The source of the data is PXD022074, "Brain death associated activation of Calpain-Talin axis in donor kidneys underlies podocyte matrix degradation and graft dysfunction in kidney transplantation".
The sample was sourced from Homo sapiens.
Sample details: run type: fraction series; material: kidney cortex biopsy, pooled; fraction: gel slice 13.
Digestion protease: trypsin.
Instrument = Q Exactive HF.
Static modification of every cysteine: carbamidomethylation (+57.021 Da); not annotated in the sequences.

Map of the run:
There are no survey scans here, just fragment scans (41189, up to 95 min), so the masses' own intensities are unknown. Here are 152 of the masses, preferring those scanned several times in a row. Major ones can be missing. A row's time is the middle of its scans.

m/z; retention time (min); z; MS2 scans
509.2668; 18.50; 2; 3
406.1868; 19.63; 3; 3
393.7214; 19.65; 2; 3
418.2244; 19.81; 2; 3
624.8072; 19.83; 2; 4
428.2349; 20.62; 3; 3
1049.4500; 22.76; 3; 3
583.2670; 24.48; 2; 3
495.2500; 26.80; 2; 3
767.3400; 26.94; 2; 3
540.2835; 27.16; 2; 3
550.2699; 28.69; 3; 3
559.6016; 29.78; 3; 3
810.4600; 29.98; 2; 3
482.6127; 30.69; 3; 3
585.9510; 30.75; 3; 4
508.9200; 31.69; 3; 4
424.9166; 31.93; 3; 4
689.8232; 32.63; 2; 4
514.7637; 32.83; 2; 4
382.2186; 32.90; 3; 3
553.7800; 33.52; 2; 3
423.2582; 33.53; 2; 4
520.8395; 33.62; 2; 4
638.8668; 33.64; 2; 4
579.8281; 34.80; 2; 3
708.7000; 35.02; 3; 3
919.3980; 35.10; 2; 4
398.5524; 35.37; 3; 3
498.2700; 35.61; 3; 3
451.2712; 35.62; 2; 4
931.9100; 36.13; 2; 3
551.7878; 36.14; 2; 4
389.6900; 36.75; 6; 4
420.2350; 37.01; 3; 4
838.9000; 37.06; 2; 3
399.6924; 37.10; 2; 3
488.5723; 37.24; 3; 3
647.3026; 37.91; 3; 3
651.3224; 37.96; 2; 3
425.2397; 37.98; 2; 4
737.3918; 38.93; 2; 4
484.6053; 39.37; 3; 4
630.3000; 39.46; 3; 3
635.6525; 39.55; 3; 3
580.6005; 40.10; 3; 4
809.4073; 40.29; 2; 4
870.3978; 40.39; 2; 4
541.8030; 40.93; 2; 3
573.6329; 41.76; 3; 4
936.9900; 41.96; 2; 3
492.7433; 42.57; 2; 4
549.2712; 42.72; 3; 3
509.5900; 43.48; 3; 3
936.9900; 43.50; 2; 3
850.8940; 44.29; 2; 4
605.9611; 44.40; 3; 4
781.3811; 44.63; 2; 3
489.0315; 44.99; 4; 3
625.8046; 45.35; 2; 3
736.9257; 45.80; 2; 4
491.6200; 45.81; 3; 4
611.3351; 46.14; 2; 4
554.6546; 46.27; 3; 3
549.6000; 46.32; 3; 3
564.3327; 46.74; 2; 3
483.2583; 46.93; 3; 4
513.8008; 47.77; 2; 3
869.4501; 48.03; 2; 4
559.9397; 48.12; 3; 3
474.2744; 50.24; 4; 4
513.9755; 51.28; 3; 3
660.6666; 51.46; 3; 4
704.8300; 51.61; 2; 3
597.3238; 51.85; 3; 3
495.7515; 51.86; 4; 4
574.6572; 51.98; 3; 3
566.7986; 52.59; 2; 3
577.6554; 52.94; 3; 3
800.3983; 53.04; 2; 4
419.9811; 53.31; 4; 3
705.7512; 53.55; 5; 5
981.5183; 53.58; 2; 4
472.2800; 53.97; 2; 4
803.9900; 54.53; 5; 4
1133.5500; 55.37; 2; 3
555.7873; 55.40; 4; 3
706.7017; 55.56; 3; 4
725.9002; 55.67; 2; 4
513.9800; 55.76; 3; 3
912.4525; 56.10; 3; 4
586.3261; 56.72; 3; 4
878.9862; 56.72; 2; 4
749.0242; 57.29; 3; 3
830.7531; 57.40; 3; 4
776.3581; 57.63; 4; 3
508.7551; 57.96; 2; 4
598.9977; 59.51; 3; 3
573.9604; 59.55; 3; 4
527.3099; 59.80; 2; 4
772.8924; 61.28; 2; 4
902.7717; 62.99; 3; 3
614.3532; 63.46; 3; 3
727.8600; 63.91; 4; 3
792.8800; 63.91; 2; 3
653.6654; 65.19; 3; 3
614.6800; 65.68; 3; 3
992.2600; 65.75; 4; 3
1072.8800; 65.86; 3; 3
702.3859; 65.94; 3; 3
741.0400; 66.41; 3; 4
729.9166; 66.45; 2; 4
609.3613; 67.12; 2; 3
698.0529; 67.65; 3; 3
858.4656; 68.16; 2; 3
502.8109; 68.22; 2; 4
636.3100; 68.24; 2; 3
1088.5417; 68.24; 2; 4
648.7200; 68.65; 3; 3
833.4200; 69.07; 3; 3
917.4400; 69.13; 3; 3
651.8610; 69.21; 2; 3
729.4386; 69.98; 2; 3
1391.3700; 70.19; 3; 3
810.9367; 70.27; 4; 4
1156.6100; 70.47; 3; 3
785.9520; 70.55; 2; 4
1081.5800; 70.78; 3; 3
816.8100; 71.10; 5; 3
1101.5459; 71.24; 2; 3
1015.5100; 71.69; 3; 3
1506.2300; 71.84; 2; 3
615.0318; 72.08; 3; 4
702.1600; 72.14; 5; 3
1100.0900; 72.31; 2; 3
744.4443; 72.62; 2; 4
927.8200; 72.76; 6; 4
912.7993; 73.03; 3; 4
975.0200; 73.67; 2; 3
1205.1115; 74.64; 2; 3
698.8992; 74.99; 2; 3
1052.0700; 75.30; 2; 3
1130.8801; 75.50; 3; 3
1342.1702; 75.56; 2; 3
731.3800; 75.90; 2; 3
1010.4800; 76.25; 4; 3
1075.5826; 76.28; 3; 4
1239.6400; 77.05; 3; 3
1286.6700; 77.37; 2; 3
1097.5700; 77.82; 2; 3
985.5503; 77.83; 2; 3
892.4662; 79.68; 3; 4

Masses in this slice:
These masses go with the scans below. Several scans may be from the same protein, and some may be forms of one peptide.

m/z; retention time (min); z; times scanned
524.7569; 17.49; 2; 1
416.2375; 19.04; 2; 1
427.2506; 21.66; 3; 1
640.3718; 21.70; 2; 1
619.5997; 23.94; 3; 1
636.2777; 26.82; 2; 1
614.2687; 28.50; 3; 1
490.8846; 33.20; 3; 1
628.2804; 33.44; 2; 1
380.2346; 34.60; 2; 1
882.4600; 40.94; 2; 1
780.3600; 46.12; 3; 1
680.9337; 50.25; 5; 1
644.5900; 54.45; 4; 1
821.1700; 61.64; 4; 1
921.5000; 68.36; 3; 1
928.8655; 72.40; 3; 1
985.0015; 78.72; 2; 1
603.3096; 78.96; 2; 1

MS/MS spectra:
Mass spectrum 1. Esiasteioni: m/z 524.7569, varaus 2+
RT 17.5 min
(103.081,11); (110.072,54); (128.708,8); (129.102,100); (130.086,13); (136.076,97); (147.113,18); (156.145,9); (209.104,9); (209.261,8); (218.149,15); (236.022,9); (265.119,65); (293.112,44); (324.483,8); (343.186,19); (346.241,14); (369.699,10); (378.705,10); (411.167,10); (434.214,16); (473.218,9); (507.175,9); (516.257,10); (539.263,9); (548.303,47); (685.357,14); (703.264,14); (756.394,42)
Putative peptide: YEAHSDKAK
Probability: 0.99
Interpreted peaks:
(103.081,11) <?>; (110.072,54) <H immonium>; (128.708,8) <?>; (129.102,100) <y1-H2O>; (130.086,13) <y1-NH3>; (136.076,97) <Y immonium>; (147.113,18) <y1>; (156.145,9) <?>; (209.104,9) <internal AH>; (209.261,8) <?>; (218.149,15) <y2>; (236.022,9) <?>; (265.119,65) <a2>; (293.112,44) <b2>; (324.483,8) <?>; (343.186,19) <y6++>; (346.241,14) <y3>; (369.699,10) <y7-H2O++>; (378.705,10) <y7++>; (411.167,10) <?>; (434.214,16) <y8-H2O++>; (473.218,9) <?>; (507.175,9) <?>; (516.257,10) <?>; (539.263,9) <?>; (548.303,47) <y5>; (685.357,14) <y6>; (703.264,14) <b6>; (756.394,42) <y7>

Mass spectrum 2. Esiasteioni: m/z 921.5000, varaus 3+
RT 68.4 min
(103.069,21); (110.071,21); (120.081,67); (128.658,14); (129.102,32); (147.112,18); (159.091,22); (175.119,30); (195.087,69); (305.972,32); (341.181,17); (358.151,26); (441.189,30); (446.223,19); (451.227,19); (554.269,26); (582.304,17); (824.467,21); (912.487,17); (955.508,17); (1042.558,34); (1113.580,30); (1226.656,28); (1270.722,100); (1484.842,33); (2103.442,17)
Putative peptide: KPDPNIKNNAASEGVLASFFNSLLSK picked at isotope +1
Probability: 0.85
Interpreted peaks:
(103.069,21) <?>; (110.071,21) <?>; (120.081,67) <F immonium>; (128.658,14) <?>; (129.102,32) <y1-H2O>; (147.112,18) <y1>; (159.091,22) <?>; (175.119,30) <?>; (195.087,69) <?>; (305.972,32) <?>; (341.181,17) <b3>; (358.151,26) <?>; (441.189,30) <?>; (446.223,19) <?>; (451.227,19) <?>; (554.269,26) <?>; (582.304,17) <b11++>; (824.467,21) <?>; (912.487,17) <?>; (955.508,17) <y8>; (1042.558,34) <y9>; (1113.580,30) <y10>; (1226.656,28) <y11>; (1270.722,100) <?>; (1484.842,33) <?>; (2103.442,17) <?>

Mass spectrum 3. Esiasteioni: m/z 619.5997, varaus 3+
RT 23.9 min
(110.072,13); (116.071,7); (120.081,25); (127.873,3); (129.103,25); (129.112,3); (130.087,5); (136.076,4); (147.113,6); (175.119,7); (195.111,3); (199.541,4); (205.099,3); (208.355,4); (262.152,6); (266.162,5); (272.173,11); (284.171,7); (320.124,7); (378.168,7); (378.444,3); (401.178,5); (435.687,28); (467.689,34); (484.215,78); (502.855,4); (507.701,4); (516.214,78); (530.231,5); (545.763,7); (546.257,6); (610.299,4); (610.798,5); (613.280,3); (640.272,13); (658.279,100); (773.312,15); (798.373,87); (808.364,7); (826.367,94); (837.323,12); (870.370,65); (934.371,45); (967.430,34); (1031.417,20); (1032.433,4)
Putative peptide: ERDEAGPAPPCMM(+15.99)HSR
Probability: 0.60
Not ruled out: ERDEAGPAPPCM(+15.99)MHSR [0.40]
Same sequence; the site is what is uncertain.
Interpreted peaks under the best match:
(110.072,13) <H immonium>; (116.071,7) <?>; (120.081,25) <?>; (127.873,3) <?>; (129.103,25) <?>; (129.112,3) <R immonium>; (130.087,5) <?>; (136.076,4) <?>; (147.113,6) <?>; (175.119,7) <y1>; (195.111,3) <internal PP>; (199.541,4) <?>; (205.099,3) <?>; (208.355,4) <?>; (262.152,6) <y2>; (266.162,5) <?>; (272.173,11) <?>; (284.171,7) <?>; (320.124,7) <?>; (378.168,7) <b7++>; (378.444,3) <?>; (401.178,5) <b3>; (435.687,28) <y7-CH4SO++>; (467.689,34) <y7++>; (484.215,78) <y8-CH4SO++>; (502.855,4) <?>; (507.701,4) <y8-NH3++>; (516.214,78) <y8++>; (530.231,5) <?>; (545.763,7) <?>; (546.257,6) <?>; (610.299,4) <?>; (610.798,5) <?>; (613.280,3) <?>; (640.272,13) <b6-H2O>; (658.279,100) <b6>; (773.312,15) <?>; (798.373,87) <a8>; (808.364,7) <b8-H2O>; (826.367,94) <b8>; (837.323,12) <y6>; (870.370,65) <y7-CH4SO>; (934.371,45) <y7>; (967.430,34) <y8-CH4SO>; (1031.417,20) <y8>; (1032.433,4) <?>

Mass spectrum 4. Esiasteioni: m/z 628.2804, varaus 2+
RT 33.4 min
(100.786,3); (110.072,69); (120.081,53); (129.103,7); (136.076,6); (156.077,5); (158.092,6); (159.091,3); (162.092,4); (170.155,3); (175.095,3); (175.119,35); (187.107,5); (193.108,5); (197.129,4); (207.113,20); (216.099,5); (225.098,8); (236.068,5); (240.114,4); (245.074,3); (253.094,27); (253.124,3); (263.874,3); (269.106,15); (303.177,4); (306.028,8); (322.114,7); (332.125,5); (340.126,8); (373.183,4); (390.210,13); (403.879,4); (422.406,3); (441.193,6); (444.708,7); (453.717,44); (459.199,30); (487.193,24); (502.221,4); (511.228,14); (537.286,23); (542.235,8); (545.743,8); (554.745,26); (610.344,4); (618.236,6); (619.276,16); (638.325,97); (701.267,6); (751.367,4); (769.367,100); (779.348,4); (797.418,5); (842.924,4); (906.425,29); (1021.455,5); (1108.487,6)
Putative peptide: FSDHMTFSQR
Probability: 0.99
Interpreted peaks:
(100.786,3) <?>; (110.072,69) <H immonium>; (120.081,53) <F immonium>; (129.103,7) <?>; (136.076,6) <?>; (156.077,5) <?>; (158.092,6) <y1-NH3>; (159.091,3) <?>; (162.092,4) <?>; (170.155,3) <?>; (175.095,3) <?>; (175.119,35) <y1>; (187.107,5) <?>; (193.108,5) <?>; (197.129,4) <?>; (207.113,20) <a2>; (216.099,5) <internal SQ>; (225.098,8) <internal DH-CO>; (236.068,5) <?>; (240.114,4) <?>; (245.074,3) <?>; (253.094,27) <internal DH>; (253.124,3) <?>; (263.874,3) <?>; (269.106,15) <internal HM>; (303.177,4) <y2>; (306.028,8) <?>; (322.114,7) <internal SDH-H2O>; (332.125,5) <b3-H2O>; (340.126,8) <internal SDH>; (373.183,4) <y3-NH3>; (390.210,13) <y3>; (403.879,4) <?>; (422.406,3) <?>; (441.193,6) <?>; (444.708,7) <y7-H2O++>; (453.717,44) <y7++>; (459.199,30) <a4>; (487.193,24) <b4>; (502.221,4) <y8-H2O++>; (511.228,14) <y8++>; (537.286,23) <?>; (542.235,8) <?>; (545.743,8) <y9-H2O++>; (554.745,26) <y9++>; (610.344,4) <?>; (618.236,6) <b5>; (619.276,16) <precursor-H2O++>; (638.325,97) <y5>; (701.267,6) <b6-H2O>; (751.367,4) <?>; (769.367,100) <y6>; (779.348,4) <?>; (797.418,5) <?>; (842.924,4) <?>; (906.425,29) <y7>; (1021.455,5) <y8>; (1108.487,6) <y9>

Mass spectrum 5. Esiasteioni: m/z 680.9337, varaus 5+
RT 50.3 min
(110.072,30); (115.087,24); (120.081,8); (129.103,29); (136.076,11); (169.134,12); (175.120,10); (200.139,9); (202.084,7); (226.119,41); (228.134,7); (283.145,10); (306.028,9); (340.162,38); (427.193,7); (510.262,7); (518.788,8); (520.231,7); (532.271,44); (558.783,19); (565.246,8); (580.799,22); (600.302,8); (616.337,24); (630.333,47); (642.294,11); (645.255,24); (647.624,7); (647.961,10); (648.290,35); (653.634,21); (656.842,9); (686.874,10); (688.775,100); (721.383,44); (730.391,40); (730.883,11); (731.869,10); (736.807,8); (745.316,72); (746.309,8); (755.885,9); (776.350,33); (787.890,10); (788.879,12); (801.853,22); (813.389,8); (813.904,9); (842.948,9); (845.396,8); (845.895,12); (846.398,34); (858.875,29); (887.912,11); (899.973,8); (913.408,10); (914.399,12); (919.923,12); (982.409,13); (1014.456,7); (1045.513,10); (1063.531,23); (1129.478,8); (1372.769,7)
Putative peptide: VSIHSLGHMTPVLSPQNLLSCDTHQQQGCR
Probability: 0.99
Interpreted peaks:
(110.072,30) <H immonium>; (115.087,24) <?>; (120.081,8) <?>; (129.103,29) <?>; (136.076,11) <?>; (169.134,12) <?>; (175.120,10) <y1>; (200.139,9) <internal NL-CO>; (202.084,7) <?>; (226.119,41) <internal PQ>; (228.134,7) <internal NL>; (283.145,10) <?>; (306.028,9) <?>; (340.162,38) <internal PQN>; (427.193,7) <internal SPQN>; (510.262,7) <?>; (518.788,8) <?>; (520.231,7) <y4>; (532.271,44) <b10++>; (558.783,19) <?>; (565.246,8) <y9++>; (580.799,22) <b11++>; (600.302,8) <?>; (616.337,24) <?>; (630.333,47) <b12++>; (642.294,11) <?>; (645.255,24) <y10++>; (647.624,7) <?>; (647.961,10) <y16+++>; (648.290,35) <y5>; (653.634,21) <?>; (656.842,9) <?>; (686.874,10) <b13++>; (688.775,100) <y11++>; (721.383,44) <b14-H2O++>; (730.391,40) <b14++>; (730.883,11) <?>; (731.869,10) <?>; (736.807,8) <y12-NH3++>; (745.316,72) <y12++>; (746.309,8) <?>; (755.885,9) <?>; (776.350,33) <y6>; (787.890,10) <?>; (788.879,12) <?>; (801.853,22) <y13++>; (813.389,8) <?>; (813.904,9) <?>; (842.948,9) <b16++>; (845.396,8) <?>; (845.895,12) <?>; (846.398,34) <?>; (858.875,29) <y14++>; (887.912,11) <?>; (899.973,8) <b17++>; (913.408,10) <y7>; (914.399,12) <y15-NH3++>; (919.923,12) <?>; (982.409,13) <?>; (1014.456,7) <y8>; (1045.513,10) <?>; (1063.531,23) <b10>; (1129.478,8) <y9>; (1372.769,7) <?>

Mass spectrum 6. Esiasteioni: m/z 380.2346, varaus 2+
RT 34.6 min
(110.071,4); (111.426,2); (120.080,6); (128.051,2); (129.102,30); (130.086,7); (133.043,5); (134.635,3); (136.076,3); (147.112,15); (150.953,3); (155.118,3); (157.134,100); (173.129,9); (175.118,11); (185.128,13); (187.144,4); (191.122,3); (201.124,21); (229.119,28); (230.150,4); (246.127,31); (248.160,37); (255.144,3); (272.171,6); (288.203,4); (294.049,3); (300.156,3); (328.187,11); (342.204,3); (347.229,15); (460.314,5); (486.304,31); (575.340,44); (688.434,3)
Putative peptide: AIDLVTK
Probability: 0.99
Interpreted peaks:
(110.071,4) <?>; (111.426,2) <?>; (120.080,6) <?>; (128.051,2) <?>; (129.102,30) <y1-H2O>; (130.086,7) <y1-NH3>; (133.043,5) <?>; (134.635,3) <?>; (136.076,3) <?>; (147.112,15) <y1>; (150.953,3) <?>; (155.118,3) <?>; (157.134,100) <a2>; (173.129,9) <internal VT-CO>; (175.118,11) <?>; (185.128,13) <b2>; (187.144,4) <?>; (191.122,3) <?>; (201.124,21) <internal VT>; (229.119,28) <internal ID>; (230.150,4) <y2-H2O>; (246.127,31) <?>; (248.160,37) <y2>; (255.144,3) <?>; (272.171,6) <?>; (288.203,4) <?>; (294.049,3) <?>; (300.156,3) <b3>; (328.187,11) <internal DLV>; (342.204,3) <internal IDL>; (347.229,15) <y3>; (460.314,5) <y4>; (486.304,31) <?>; (575.340,44) <y5>; (688.434,3) <?>

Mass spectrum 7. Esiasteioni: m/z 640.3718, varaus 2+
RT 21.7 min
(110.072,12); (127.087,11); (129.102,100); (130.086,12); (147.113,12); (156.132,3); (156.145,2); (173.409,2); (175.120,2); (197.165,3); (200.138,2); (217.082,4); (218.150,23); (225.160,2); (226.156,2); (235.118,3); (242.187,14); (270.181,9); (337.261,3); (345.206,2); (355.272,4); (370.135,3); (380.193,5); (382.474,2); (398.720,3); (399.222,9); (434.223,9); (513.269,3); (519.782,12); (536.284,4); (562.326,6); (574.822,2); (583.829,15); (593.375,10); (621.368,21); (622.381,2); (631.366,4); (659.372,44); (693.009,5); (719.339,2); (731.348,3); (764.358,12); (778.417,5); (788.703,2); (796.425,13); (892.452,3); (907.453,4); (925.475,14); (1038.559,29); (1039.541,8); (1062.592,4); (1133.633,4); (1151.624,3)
Putative peptide: LKLEHPKSEAK
Probability: 0.99
Interpreted peaks:
(110.072,12) <H immonium>; (127.087,11) <?>; (129.102,100) <y1-H2O>; (130.086,12) <y1-NH3>; (147.113,12) <y1>; (156.132,3) <?>; (156.145,2) <?>; (173.409,2) <?>; (175.120,2) <?>; (197.165,3) <?>; (200.138,2) <y2-H2O>; (217.082,4) <internal SE>; (218.150,23) <y2>; (225.160,2) <b2-NH3>; (226.156,2) <internal PK>; (235.118,3) <internal HP>; (242.187,14) <b2>; (270.181,9) <?>; (337.261,3) <b3-H2O>; (345.206,2) <?>; (355.272,4) <b3>; (370.135,3) <?>; (380.193,5) <internal LEH>; (382.474,2) <?>; (398.720,3) <y7++>; (399.222,9) <?>; (434.223,9) <y4>; (513.269,3) <internal PKSEA>; (519.782,12) <y9++>; (536.284,4) <?>; (562.326,6) <y5>; (574.822,2) <y10-H2O++>; (583.829,15) <y10++>; (593.375,10) <a5>; (621.368,21) <b5>; (622.381,2) <?>; (631.366,4) <precursor-H2O++>; (659.372,44) <y6>; (693.009,5) <?>; (719.339,2) <?>; (731.348,3) <?>; (764.358,12) <?>; (778.417,5) <y7-H2O>; (788.703,2) <?>; (796.425,13) <y7>; (892.452,3) <?>; (907.453,4) <y8-H2O>; (925.475,14) <y8>; (1038.559,29) <y9>; (1039.541,8) <?>; (1062.592,4) <b9>; (1133.633,4) <b10>; (1151.624,3) <?>

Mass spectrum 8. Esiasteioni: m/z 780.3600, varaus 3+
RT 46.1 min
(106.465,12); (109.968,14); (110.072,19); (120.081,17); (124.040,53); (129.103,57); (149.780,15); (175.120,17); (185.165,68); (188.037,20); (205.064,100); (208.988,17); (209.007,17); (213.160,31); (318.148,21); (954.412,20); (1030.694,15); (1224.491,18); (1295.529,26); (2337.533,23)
Putative peptide: GM(+15.99)LLGVFDGHAGCACSQAVSER picked at isotope +1
Probability: 0.90
Interpreted peaks:
(106.465,12) <?>; (109.968,14) <?>; (110.072,19) <H immonium>; (120.081,17) <F immonium>; (124.040,53) <?>; (129.103,57) <?>; (149.780,15) <?>; (175.120,17) <y1>; (185.165,68) <?>; (188.037,20) <?>; (205.064,100) <b2>; (208.988,17) <?>; (209.007,17) <?>; (213.160,31) <?>; (318.148,21) <b3>; (954.412,20) <y18++>; (1030.694,15) <?>; (1224.491,18) <?>; (1295.529,26) <?>; (2337.533,23) <?>

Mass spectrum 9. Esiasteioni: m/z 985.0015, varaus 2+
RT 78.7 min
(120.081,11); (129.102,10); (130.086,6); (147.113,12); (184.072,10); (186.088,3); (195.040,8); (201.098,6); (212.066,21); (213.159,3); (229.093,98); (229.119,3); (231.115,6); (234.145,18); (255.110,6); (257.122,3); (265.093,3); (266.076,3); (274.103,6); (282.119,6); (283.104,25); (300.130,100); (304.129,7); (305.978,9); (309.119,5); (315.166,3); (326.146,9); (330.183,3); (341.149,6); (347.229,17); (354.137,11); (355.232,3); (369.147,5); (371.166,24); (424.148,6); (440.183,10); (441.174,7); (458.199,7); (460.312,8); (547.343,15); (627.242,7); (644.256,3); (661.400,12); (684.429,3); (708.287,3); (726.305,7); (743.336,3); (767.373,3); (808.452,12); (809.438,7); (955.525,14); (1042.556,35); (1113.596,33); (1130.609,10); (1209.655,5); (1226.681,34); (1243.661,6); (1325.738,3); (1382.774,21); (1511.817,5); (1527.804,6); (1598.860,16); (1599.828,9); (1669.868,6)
Putative peptide: NNAASEGVLASFFNSLLSK
Probability: 0.99
Interpreted peaks:
(120.081,11) <F immonium>; (129.102,10) <y1-H2O>; (130.086,6) <y1-NH3>; (147.113,12) <y1>; (184.072,10) <?>; (186.088,3) <internal NA>; (195.040,8) <?>; (201.098,6) <a2>; (212.066,21) <b2-NH3>; (213.159,3) <internal VL>; (229.093,98) <b2>; (229.119,3) <?>; (231.115,6) <?>; (234.145,18) <y2>; (255.110,6) <?>; (257.122,3) <internal NAA>; (265.093,3) <?>; (266.076,3) <?>; (274.103,6) <internal SEG>; (282.119,6) <b3-H2O>; (283.104,25) <b3-NH3>; (300.130,100) <b3>; (304.129,7) <?>; (305.978,9) <?>; (309.119,5) <?>; (315.166,3) <internal NSL>; (326.146,9) <?>; (330.183,3) <?>; (341.149,6) <?>; (347.229,17) <y3>; (354.137,11) <b4-NH3>; (355.232,3) <?>; (369.147,5) <?>; (371.166,24) <b4>; (424.148,6) <?>; (440.183,10) <b5-H2O>; (441.174,7) <b5-NH3>; (458.199,7) <b5>; (460.312,8) <y4>; (547.343,15) <y5>; (627.242,7) <b7-NH3>; (644.256,3) <b7>; (661.400,12) <?>; (684.429,3) <?>; (708.287,3) <?>; (726.305,7) <b8-NH3>; (743.336,3) <b8>; (767.373,3) <?>; (808.452,12) <y7>; (809.438,7) <?>; (955.525,14) <y8>; (1042.556,35) <y9>; (1113.596,33) <y10>; (1130.609,10) <?>; (1209.655,5) <y11-NH3>; (1226.681,34) <y11>; (1243.661,6) <?>; (1325.738,3) <y12>; (1382.774,21) <y13>; (1511.817,5) <y14>; (1527.804,6) <?>; (1598.860,16) <y15>; (1599.828,9) <?>; (1669.868,6) <y16>

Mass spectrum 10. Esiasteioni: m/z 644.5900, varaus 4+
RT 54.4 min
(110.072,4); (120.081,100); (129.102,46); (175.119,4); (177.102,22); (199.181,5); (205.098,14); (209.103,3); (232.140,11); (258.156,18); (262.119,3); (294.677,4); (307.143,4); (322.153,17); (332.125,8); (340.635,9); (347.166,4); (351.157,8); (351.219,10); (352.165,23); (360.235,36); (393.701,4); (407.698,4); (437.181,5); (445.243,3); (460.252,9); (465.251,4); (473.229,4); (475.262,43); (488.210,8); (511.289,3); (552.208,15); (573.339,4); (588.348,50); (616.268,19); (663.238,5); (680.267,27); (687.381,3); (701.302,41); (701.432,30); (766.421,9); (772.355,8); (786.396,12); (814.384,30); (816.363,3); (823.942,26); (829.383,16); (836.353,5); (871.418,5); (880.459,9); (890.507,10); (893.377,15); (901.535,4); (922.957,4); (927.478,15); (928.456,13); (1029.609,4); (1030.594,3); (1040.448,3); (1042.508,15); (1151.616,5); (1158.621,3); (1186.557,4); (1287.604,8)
Putative peptide: AAM(+15.99)EPIVISAKTMLESAGGLIQTAR picked at isotope +1
Probability: 0.25
Not ruled out: AAMEPIVISAKTM(+15.99)LESAGGLIQTAR picked at isotope +1 [0.10]
Same sequence; the site is what is uncertain.
Interpreted peaks under the best match:
(110.072,4) <?>; (120.081,100) <?>; (129.102,46) <?>; (175.119,4) <y1>; (177.102,22) <?>; (199.181,5) <?>; (205.098,14) <?>; (209.103,3) <?>; (232.140,11) <?>; (258.156,18) <?>; (262.119,3) <a3>; (294.677,4) <y5++>; (307.143,4) <?>; (322.153,17) <?>; (332.125,8) <?>; (340.635,9) <?>; (347.166,4) <?>; (351.157,8) <?>; (351.219,10) <y6++>; (352.165,23) <?>; (360.235,36) <?>; (393.701,4) <?>; (407.698,4) <?>; (437.181,5) <?>; (445.243,3) <?>; (460.252,9) <?>; (465.251,4) <?>; (473.229,4) <?>; (475.262,43) <y4>; (488.210,8) <?>; (511.289,3) <?>; (552.208,15) <?>; (573.339,4) <?>; (588.348,50) <y5>; (616.268,19) <?>; (663.238,5) <?>; (680.267,27) <?>; (687.381,3) <?>; (701.302,41) <?>; (701.432,30) <y6>; (766.421,9) <?>; (772.355,8) <?>; (786.396,12) <?>; (814.384,30) <?>; (816.363,3) <?>; (823.942,26) <y16++>; (829.383,16) <?>; (836.353,5) <?>; (871.418,5) <?>; (880.459,9) <b17++>; (890.507,10) <?>; (893.377,15) <?>; (901.535,4) <?>; (922.957,4) <?>; (927.478,15) <?>; (928.456,13) <?>; (1029.609,4) <?>; (1030.594,3) <?>; (1040.448,3) <?>; (1042.508,15) <?>; (1151.616,5) <?>; (1158.621,3) <?>; (1186.557,4) <?>; (1287.604,8) <?>

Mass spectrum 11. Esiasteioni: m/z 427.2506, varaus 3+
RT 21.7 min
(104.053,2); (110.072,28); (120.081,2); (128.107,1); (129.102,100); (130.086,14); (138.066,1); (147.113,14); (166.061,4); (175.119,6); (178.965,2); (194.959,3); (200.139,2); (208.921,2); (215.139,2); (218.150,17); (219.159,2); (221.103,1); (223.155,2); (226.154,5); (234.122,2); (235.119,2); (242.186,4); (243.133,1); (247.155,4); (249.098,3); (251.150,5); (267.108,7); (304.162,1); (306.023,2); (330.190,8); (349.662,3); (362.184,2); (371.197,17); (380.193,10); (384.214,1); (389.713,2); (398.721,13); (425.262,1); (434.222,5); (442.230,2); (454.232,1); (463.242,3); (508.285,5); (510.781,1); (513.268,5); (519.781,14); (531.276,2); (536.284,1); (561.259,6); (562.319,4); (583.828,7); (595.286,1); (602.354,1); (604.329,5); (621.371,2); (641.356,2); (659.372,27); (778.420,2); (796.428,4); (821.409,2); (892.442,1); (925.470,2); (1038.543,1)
The same neutral mass as scan 7, at another charge and at about the same time. The peaks in common include scan 7's y4, y5, y6, y7, y7++, y8, y9++ and y10++.
Putative peptide: LKLEHPKSEAK
Probability: 0.99
Interpreted peaks:
(104.053,2) <?>; (110.072,28) <H immonium>; (120.081,2) <?>; (128.107,1) <?>; (129.102,100) <y1-H2O>; (130.086,14) <y1-NH3>; (138.066,1) <?>; (147.113,14) <y1>; (166.061,4) <?>; (175.119,6) <?>; (178.965,2) <?>; (194.959,3) <?>; (200.139,2) <y2-H2O>; (208.921,2) <?>; (215.139,2) <internal LE-CO>; (218.150,17) <y2>; (219.159,2) <?>; (221.103,1) <?>; (223.155,2) <?>; (226.154,5) <internal PK>; (234.122,2) <?>; (235.119,2) <internal HP>; (242.186,4) <b2>; (243.133,1) <internal LE>; (247.155,4) <?>; (249.098,3) <internal EH-H2O>; (251.150,5) <?>; (267.108,7) <internal EH>; (304.162,1) <?>; (306.023,2) <?>; (330.190,8) <y6++>; (349.662,3) <?>; (362.184,2) <internal LEH-H2O>; (371.197,17) <?>; (380.193,10) <internal LEH>; (384.214,1) <?>; (389.713,2) <y7-H2O++>; (398.721,13) <y7++>; (425.262,1) <?>; (434.222,5) <y4>; (442.230,2) <internal PKSE>; (454.232,1) <y8-H2O++>; (463.242,3) <y8++>; (508.285,5) <internal KLEH>; (510.781,1) <y9-H2O++>; (513.268,5) <internal PKSEA>; (519.781,14) <y9++>; (531.276,2) <?>; (536.284,1) <?>; (561.259,6) <?>; (562.319,4) <y5>; (583.828,7) <y10++>; (595.286,1) <?>; (602.354,1) <?>; (604.329,5) <?>; (621.371,2) <b5>; (641.356,2) <y6-H2O>; (659.372,27) <y6>; (778.420,2) <y7-H2O>; (796.428,4) <y7>; (821.409,2) <?>; (892.442,1) <?>; (925.470,2) <y8>; (1038.543,1) <?>

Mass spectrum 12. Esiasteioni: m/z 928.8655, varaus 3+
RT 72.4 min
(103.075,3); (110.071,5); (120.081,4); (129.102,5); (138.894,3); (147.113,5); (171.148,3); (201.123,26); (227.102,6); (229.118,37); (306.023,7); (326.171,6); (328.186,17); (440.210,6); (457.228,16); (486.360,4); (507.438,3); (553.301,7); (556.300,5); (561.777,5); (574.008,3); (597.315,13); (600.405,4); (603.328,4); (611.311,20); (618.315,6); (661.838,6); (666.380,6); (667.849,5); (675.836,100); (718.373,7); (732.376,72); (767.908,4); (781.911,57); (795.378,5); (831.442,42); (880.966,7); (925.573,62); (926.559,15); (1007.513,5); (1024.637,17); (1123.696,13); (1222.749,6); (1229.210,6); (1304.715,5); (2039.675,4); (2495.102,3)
Putative peptide: DIVEVLSDRGHEIVVVVPEVNLLLK
Probability: 0.99
Interpreted peaks:
(103.075,3) <?>; (110.071,5) <H immonium>; (120.081,4) <?>; (129.102,5) <y1-H2O>; (138.894,3) <?>; (147.113,5) <y1>; (171.148,3) <?>; (201.123,26) <a2>; (227.102,6) <internal PE>; (229.118,37) <b2>; (306.023,7) <?>; (326.171,6) <internal VPE>; (328.186,17) <b3>; (440.210,6) <internal PEVN>; (457.228,16) <b4>; (486.360,4) <y4>; (507.438,3) <?>; (553.301,7) <?>; (556.300,5) <b5>; (561.777,5) <?>; (574.008,3) <?>; (597.315,13) <?>; (600.405,4) <y5>; (603.328,4) <?>; (611.311,20) <b11++>; (618.315,6) <?>; (661.838,6) <?>; (666.380,6) <internal PEVNLL>; (667.849,5) <?>; (675.836,100) <b12++>; (718.373,7) <?>; (732.376,72) <b13++>; (767.908,4) <?>; (781.911,57) <b14++>; (795.378,5) <?>; (831.442,42) <b15++>; (880.966,7) <b16++>; (925.573,62) <y8>; (926.559,15) <?>; (1007.513,5) <?>; (1024.637,17) <y9>; (1123.696,13) <y10>; (1222.749,6) <?>; (1229.210,6) <y22++>; (1304.715,5) <?>; (2039.675,4) <?>; (2495.102,3) <?>

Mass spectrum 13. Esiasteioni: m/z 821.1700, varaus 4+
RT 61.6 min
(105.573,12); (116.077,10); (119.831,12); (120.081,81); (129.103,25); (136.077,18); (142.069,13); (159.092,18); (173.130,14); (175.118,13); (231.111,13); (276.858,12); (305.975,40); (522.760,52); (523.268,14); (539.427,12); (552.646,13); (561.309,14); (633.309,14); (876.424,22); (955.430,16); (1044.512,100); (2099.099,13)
Putative peptide: TYGFHFTTPALVVEKDAVFIPAGWDNEKK picked at isotope +1
Probability: 0.60
Interpreted peaks:
(105.573,12) <?>; (116.077,10) <?>; (119.831,12) <?>; (120.081,81) <F immonium>; (129.103,25) <y1-H2O>; (136.077,18) <Y immonium>; (142.069,13) <?>; (159.092,18) <W immonium>; (173.130,14) <?>; (175.118,13) <?>; (231.111,13) <?>; (276.858,12) <?>; (305.975,40) <?>; (522.760,52) <y9++>; (523.268,14) <?>; (539.427,12) <?>; (552.646,13) <?>; (561.309,14) <?>; (633.309,14) <?>; (876.424,22) <y7>; (955.430,16) <b8>; (1044.512,100) <y9>; (2099.099,13) <?>

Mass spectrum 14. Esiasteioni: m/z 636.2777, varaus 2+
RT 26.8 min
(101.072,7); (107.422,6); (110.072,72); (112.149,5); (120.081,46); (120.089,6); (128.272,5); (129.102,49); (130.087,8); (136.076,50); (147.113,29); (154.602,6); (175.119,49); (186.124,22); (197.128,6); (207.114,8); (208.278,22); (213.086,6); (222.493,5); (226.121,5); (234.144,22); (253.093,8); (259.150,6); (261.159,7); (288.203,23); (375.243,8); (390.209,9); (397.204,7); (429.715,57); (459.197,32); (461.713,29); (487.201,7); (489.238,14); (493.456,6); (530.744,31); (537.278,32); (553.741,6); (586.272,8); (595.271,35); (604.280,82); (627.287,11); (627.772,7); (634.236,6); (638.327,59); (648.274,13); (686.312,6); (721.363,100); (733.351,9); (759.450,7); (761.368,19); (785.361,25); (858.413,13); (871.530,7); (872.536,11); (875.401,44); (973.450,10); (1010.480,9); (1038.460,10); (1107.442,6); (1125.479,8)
Relative to scan 4, this peptide measures about 15.99 Da heavier. Shared peaks include that scan's y1, y3 and y5. Moved by the same mass, divided by the ion's charge: that scan's y6 to 785.361, y7++ to 461.713.
Putative peptide: FSDHM(+15.99)TFSQR
Probability: 0.99
Interpreted peaks:
(101.072,7) <Q immonium>; (107.422,6) <?>; (110.072,72) <H immonium>; (112.149,5) <?>; (120.081,46) <F immonium>; (120.089,6) <?>; (128.272,5) <?>; (129.102,49) <?>; (130.087,8) <?>; (136.076,50) <?>; (147.113,29) <?>; (154.602,6) <?>; (175.119,49) <y1>; (186.124,22) <?>; (197.128,6) <?>; (207.114,8) <a2>; (208.278,22) <?>; (213.086,6) <?>; (222.493,5) <?>; (226.121,5) <?>; (234.144,22) <?>; (253.093,8) <?>; (259.150,6) <?>; (261.159,7) <?>; (288.203,23) <?>; (375.243,8) <?>; (390.209,9) <y3>; (397.204,7) <?>; (429.715,57) <y7-CH4SO++>; (459.197,32) <?>; (461.713,29) <y7++>; (487.201,7) <?>; (489.238,14) <?>; (493.456,6) <?>; (530.744,31) <?>; (537.278,32) <y4>; (553.741,6) <y9-H2O++>; (586.272,8) <?>; (595.271,35) <?>; (604.280,82) <precursor-CH4SO++>; (627.287,11) <?>; (627.772,7) <?>; (634.236,6) <?>; (638.327,59) <y5>; (648.274,13) <?>; (686.312,6) <?>; (721.363,100) <y6-CH4SO>; (733.351,9) <?>; (759.450,7) <?>; (761.368,19) <?>; (785.361,25) <y6>; (858.413,13) <?>; (871.530,7) <?>; (872.536,11) <?>; (875.401,44) <?>; (973.450,10) <y8-CH4SO>; (1010.480,9) <?>; (1038.460,10) <?>; (1107.442,6) <y9-NH3>; (1125.479,8) <?>

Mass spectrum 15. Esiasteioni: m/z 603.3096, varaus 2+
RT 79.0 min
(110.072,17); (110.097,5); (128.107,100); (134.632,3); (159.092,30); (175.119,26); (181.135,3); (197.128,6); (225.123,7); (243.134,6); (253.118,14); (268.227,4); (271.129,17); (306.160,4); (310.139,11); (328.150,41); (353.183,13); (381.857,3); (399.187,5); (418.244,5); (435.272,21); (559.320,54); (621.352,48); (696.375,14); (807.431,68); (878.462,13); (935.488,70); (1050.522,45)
Putative peptide: (+42.01)-LDGAWWFLR
Probability: 0.90
Interpreted peaks:
(110.072,17) <?>; (110.097,5) <?>; (128.107,100) <a1>; (134.632,3) <?>; (159.092,30) <W immonium>; (175.119,26) <y1>; (181.135,3) <?>; (197.128,6) <?>; (225.123,7) <?>; (243.134,6) <a2>; (253.118,14) <b2-H2O>; (268.227,4) <?>; (271.129,17) <b2>; (306.160,4) <?>; (310.139,11) <b3-H2O>; (328.150,41) <b3>; (353.183,13) <?>; (381.857,3) <?>; (399.187,5) <b4>; (418.244,5) <y3-NH3>; (435.272,21) <y3>; (559.320,54) <?>; (621.352,48) <y4>; (696.375,14) <?>; (807.431,68) <y5>; (878.462,13) <y6>; (935.488,70) <y7>; (1050.522,45) <y8>

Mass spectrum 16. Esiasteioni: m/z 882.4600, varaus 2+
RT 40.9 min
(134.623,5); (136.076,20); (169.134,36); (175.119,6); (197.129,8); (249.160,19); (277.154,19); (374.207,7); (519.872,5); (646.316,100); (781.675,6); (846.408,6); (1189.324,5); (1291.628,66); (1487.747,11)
Putative peptide: IYPVPYDQEELKNR
Probability: 0.85
Interpreted peaks:
(134.623,5) <?>; (136.076,20) <Y immonium>; (169.134,36) <internal PV-CO>; (175.119,6) <y1>; (197.129,8) <internal PV>; (249.160,19) <a2>; (277.154,19) <b2>; (374.207,7) <b3>; (519.872,5) <?>; (646.316,100) <y10++>; (781.675,6) <?>; (846.408,6) <?>; (1189.324,5) <?>; (1291.628,66) <y10>; (1487.747,11) <y12>

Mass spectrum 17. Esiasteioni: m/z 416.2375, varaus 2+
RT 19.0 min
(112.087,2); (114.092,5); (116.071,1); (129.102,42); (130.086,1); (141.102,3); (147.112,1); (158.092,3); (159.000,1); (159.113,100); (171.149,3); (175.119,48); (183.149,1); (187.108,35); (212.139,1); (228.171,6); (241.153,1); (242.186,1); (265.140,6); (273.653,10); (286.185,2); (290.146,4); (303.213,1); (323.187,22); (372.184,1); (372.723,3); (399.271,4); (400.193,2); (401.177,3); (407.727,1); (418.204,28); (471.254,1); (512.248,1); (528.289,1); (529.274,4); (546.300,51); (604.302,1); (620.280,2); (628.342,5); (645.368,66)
Putative peptide: SVVKQDR
Probability: 0.99
Interpreted peaks:
(112.087,2) <R-NH3 immonium>; (114.092,5) <?>; (116.071,1) <?>; (129.102,42) <?>; (130.086,1) <?>; (141.102,3) <?>; (147.112,1) <?>; (158.092,3) <y1-NH3>; (159.000,1) <?>; (159.113,100) <a2>; (171.149,3) <?>; (175.119,48) <y1>; (183.149,1) <?>; (187.108,35) <b2>; (212.139,1) <?>; (228.171,6) <internal VK>; (241.153,1) <?>; (242.186,1) <?>; (265.140,6) <y4-NH3++>; (273.653,10) <y4++>; (286.185,2) <?>; (290.146,4) <y2>; (303.213,1) <?>; (323.187,22) <y5++>; (372.184,1) <?>; (372.723,3) <y6++>; (399.271,4) <?>; (400.193,2) <y3-H2O>; (401.177,3) <y3-NH3>; (407.727,1) <precursor-NH3++>; (418.204,28) <y3>; (471.254,1) <internal VKQD>; (512.248,1) <?>; (528.289,1) <y4-H2O>; (529.274,4) <y4-NH3>; (546.300,51) <y4>; (604.302,1) <?>; (620.280,2) <?>; (628.342,5) <y5-NH3>; (645.368,66) <y5>

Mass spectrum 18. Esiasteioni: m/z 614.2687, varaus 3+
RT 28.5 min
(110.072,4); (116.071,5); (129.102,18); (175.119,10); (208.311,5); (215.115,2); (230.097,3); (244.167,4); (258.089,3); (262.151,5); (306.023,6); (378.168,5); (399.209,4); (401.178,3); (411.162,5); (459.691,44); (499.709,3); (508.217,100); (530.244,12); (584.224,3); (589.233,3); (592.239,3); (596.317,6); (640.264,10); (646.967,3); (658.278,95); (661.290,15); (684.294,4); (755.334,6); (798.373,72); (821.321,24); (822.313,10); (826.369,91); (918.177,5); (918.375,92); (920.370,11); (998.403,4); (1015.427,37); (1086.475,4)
Putative peptide: ERDEAGPAPPCMMHSR
Probability: 0.99
Interpreted peaks:
(110.072,4) <H immonium>; (116.071,5) <?>; (129.102,18) <?>; (175.119,10) <y1>; (208.311,5) <?>; (215.115,2) <?>; (230.097,3) <internal PC-CO>; (244.167,4) <?>; (258.089,3) <internal PC>; (262.151,5) <y2>; (306.023,6) <?>; (378.168,5) <b7++>; (399.209,4) <y3>; (401.178,3) <b3>; (411.162,5) <y6++>; (459.691,44) <y7++>; (499.709,3) <y8-NH3++>; (508.217,100) <y8++>; (530.244,12) <?>; (584.224,3) <?>; (589.233,3) <?>; (592.239,3) <?>; (596.317,6) <?>; (640.264,10) <b6-H2O>; (646.967,3) <?>; (658.278,95) <b6>; (661.290,15) <y5>; (684.294,4) <?>; (755.334,6) <b7>; (798.373,72) <a8>; (821.321,24) <y6>; (822.313,10) <?>; (826.369,91) <b8>; (918.177,5) <?>; (918.375,92) <y7>; (920.370,11) <?>; (998.403,4) <y8-NH3>; (1015.427,37) <y8>; (1086.475,4) <?>

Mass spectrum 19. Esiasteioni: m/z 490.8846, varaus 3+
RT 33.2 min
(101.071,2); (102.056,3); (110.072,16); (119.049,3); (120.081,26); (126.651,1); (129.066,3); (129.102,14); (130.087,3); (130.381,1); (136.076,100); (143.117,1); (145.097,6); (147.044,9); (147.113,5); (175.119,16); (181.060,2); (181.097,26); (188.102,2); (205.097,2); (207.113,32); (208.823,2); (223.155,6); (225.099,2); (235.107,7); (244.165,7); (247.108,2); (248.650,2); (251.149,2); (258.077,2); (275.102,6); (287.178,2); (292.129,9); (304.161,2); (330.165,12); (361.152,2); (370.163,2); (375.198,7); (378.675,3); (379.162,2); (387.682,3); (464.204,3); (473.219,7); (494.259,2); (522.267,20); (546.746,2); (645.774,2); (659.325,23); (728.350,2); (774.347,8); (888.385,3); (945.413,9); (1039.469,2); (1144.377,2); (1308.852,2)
Putative peptide: YQSFGNN(+0.98)HFAER
Probability: 0.98
Interpreted peaks:
(101.071,2) <Q immonium>; (102.056,3) <E immonium>; (110.072,16) <H immonium>; (119.049,3) <?>; (120.081,26) <F immonium>; (126.651,1) <?>; (129.066,3) <?>; (129.102,14) <?>; (130.087,3) <?>; (130.381,1) <?>; (136.076,100) <Y immonium>; (143.117,1) <?>; (145.097,6) <?>; (147.044,9) <?>; (147.113,5) <?>; (175.119,16) <y1>; (181.060,2) <?>; (181.097,26) <?>; (188.102,2) <y3++>; (205.097,2) <internal FG>; (207.113,32) <internal SF-CO>; (208.823,2) <?>; (223.155,6) <?>; (225.099,2) <?>; (235.107,7) <internal SF>; (244.165,7) <?>; (247.108,2) <?>; (248.650,2) <?>; (251.149,2) <?>; (258.077,2) <?>; (275.102,6) <b2-NH3>; (287.178,2) <?>; (292.129,9) <b2>; (304.161,2) <y2>; (330.165,12) <y5++>; (361.152,2) <b3-H2O>; (370.163,2) <?>; (375.198,7) <y3>; (378.675,3) <y6-H2O++>; (379.162,2) <b3>; (387.682,3) <y6++>; (464.204,3) <y8-H2O++>; (473.219,7) <y8++>; (494.259,2) <?>; (522.267,20) <y4>; (546.746,2) <y9++>; (645.774,2) <y11-NH3++>; (659.325,23) <y5>; (728.350,2) <?>; (774.347,8) <y6>; (888.385,3) <y7>; (945.413,9) <y8>; (1039.469,2) <?>; (1144.377,2) <?>; (1308.852,2) <?>

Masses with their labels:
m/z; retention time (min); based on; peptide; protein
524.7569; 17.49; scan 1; YEAHSDKAK; VPS4A
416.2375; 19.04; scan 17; SVVKQDR; PDP1
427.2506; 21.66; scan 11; LKLEHPKSEAK; PDP1
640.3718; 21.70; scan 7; LKLEHPKSEAK; PDP1
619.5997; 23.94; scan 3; ERDEAGPAPPCMM(+15.99)HSR (site uncertain); TINAGL1
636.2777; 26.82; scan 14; FSDHM(+15.99)TFSQR; UGT1A6
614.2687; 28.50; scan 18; ERDEAGPAPPCMMHSR; TINAGL1
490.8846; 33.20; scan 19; YQSFGNN(+0.98)HFAER; UGT1A6
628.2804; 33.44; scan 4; FSDHMTFSQR; UGT1A6
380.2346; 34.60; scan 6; AIDLVTK; VPS4A
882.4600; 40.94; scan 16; IYPVPYDQEELKNR; UGT1A6
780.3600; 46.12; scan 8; GM(+15.99)LLGVFDGHAGCACSQAVSER picked at isotope +1; PDP1
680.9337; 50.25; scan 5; VSIHSLGHMTPVLSPQNLLSCDTHQQQGCR; TINAGL1
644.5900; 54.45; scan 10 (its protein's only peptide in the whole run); AAM(+15.99)EPIVISAKTMLESAGGLIQTAR picked at isotope +1 (only a guess); TLN1, if the peptide is right (rests on one peptide)
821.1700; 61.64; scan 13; TYGFHFTTPALVVEKDAVFIPAGWDNEKK picked at isotope +1 (uncertain); DYNC1LI2, if the peptide is right
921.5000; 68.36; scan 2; KPDPNIKNNAASEGVLASFFNSLLSK picked at isotope +1; DYNC1LI2
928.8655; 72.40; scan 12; DIVEVLSDRGHEIVVVVPEVNLLLK; UGT1A6
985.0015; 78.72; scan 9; NNAASEGVLASFFNSLLSK; DYNC1LI2
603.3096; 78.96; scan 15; (+42.01)-LDGAWWFLR; TINAGL1

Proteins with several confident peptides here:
- Scans 1 and 6: 2 peptides of Vacuolar protein sorting-associated protein 4A (VPS4A, Q9UN37). These scans cover residues 9-15 and 45-53 of its 437 residues.
- Scans 2 and 9: 2 peptides of Cytoplasmic dynein 1 light intermediate chain 2 (DYNC1LI2, O43237). These scans cover residues 414-439 of its 492 residues. Scan 13 may belong here too.
- Scans 3, 5, 15 and 18: 3 peptides of Tubulointerstitial nephritis antigen-like (TINAGL1, Q9GZM7). These scans cover residues 242-271, 275-283 and 299-314 of its 467 residues.
- Scans 4, 12, 14, 16 and 19: 4 peptides of UDP-glucuronosyltransferase 1A6 (UGT1A6, P19224). These scans cover residues 44-68, 77-102 and 199-208 of its 532 residues.
- Scans 7, 8, 11 and 17: 3 peptides of [Pyruvate dehydrogenase [acetyl-transferring]]-phosphatase 1, mitochondrial (PDP1, Q9P0J1). These scans cover residues 137-158 and 325-342 of its 537 residues.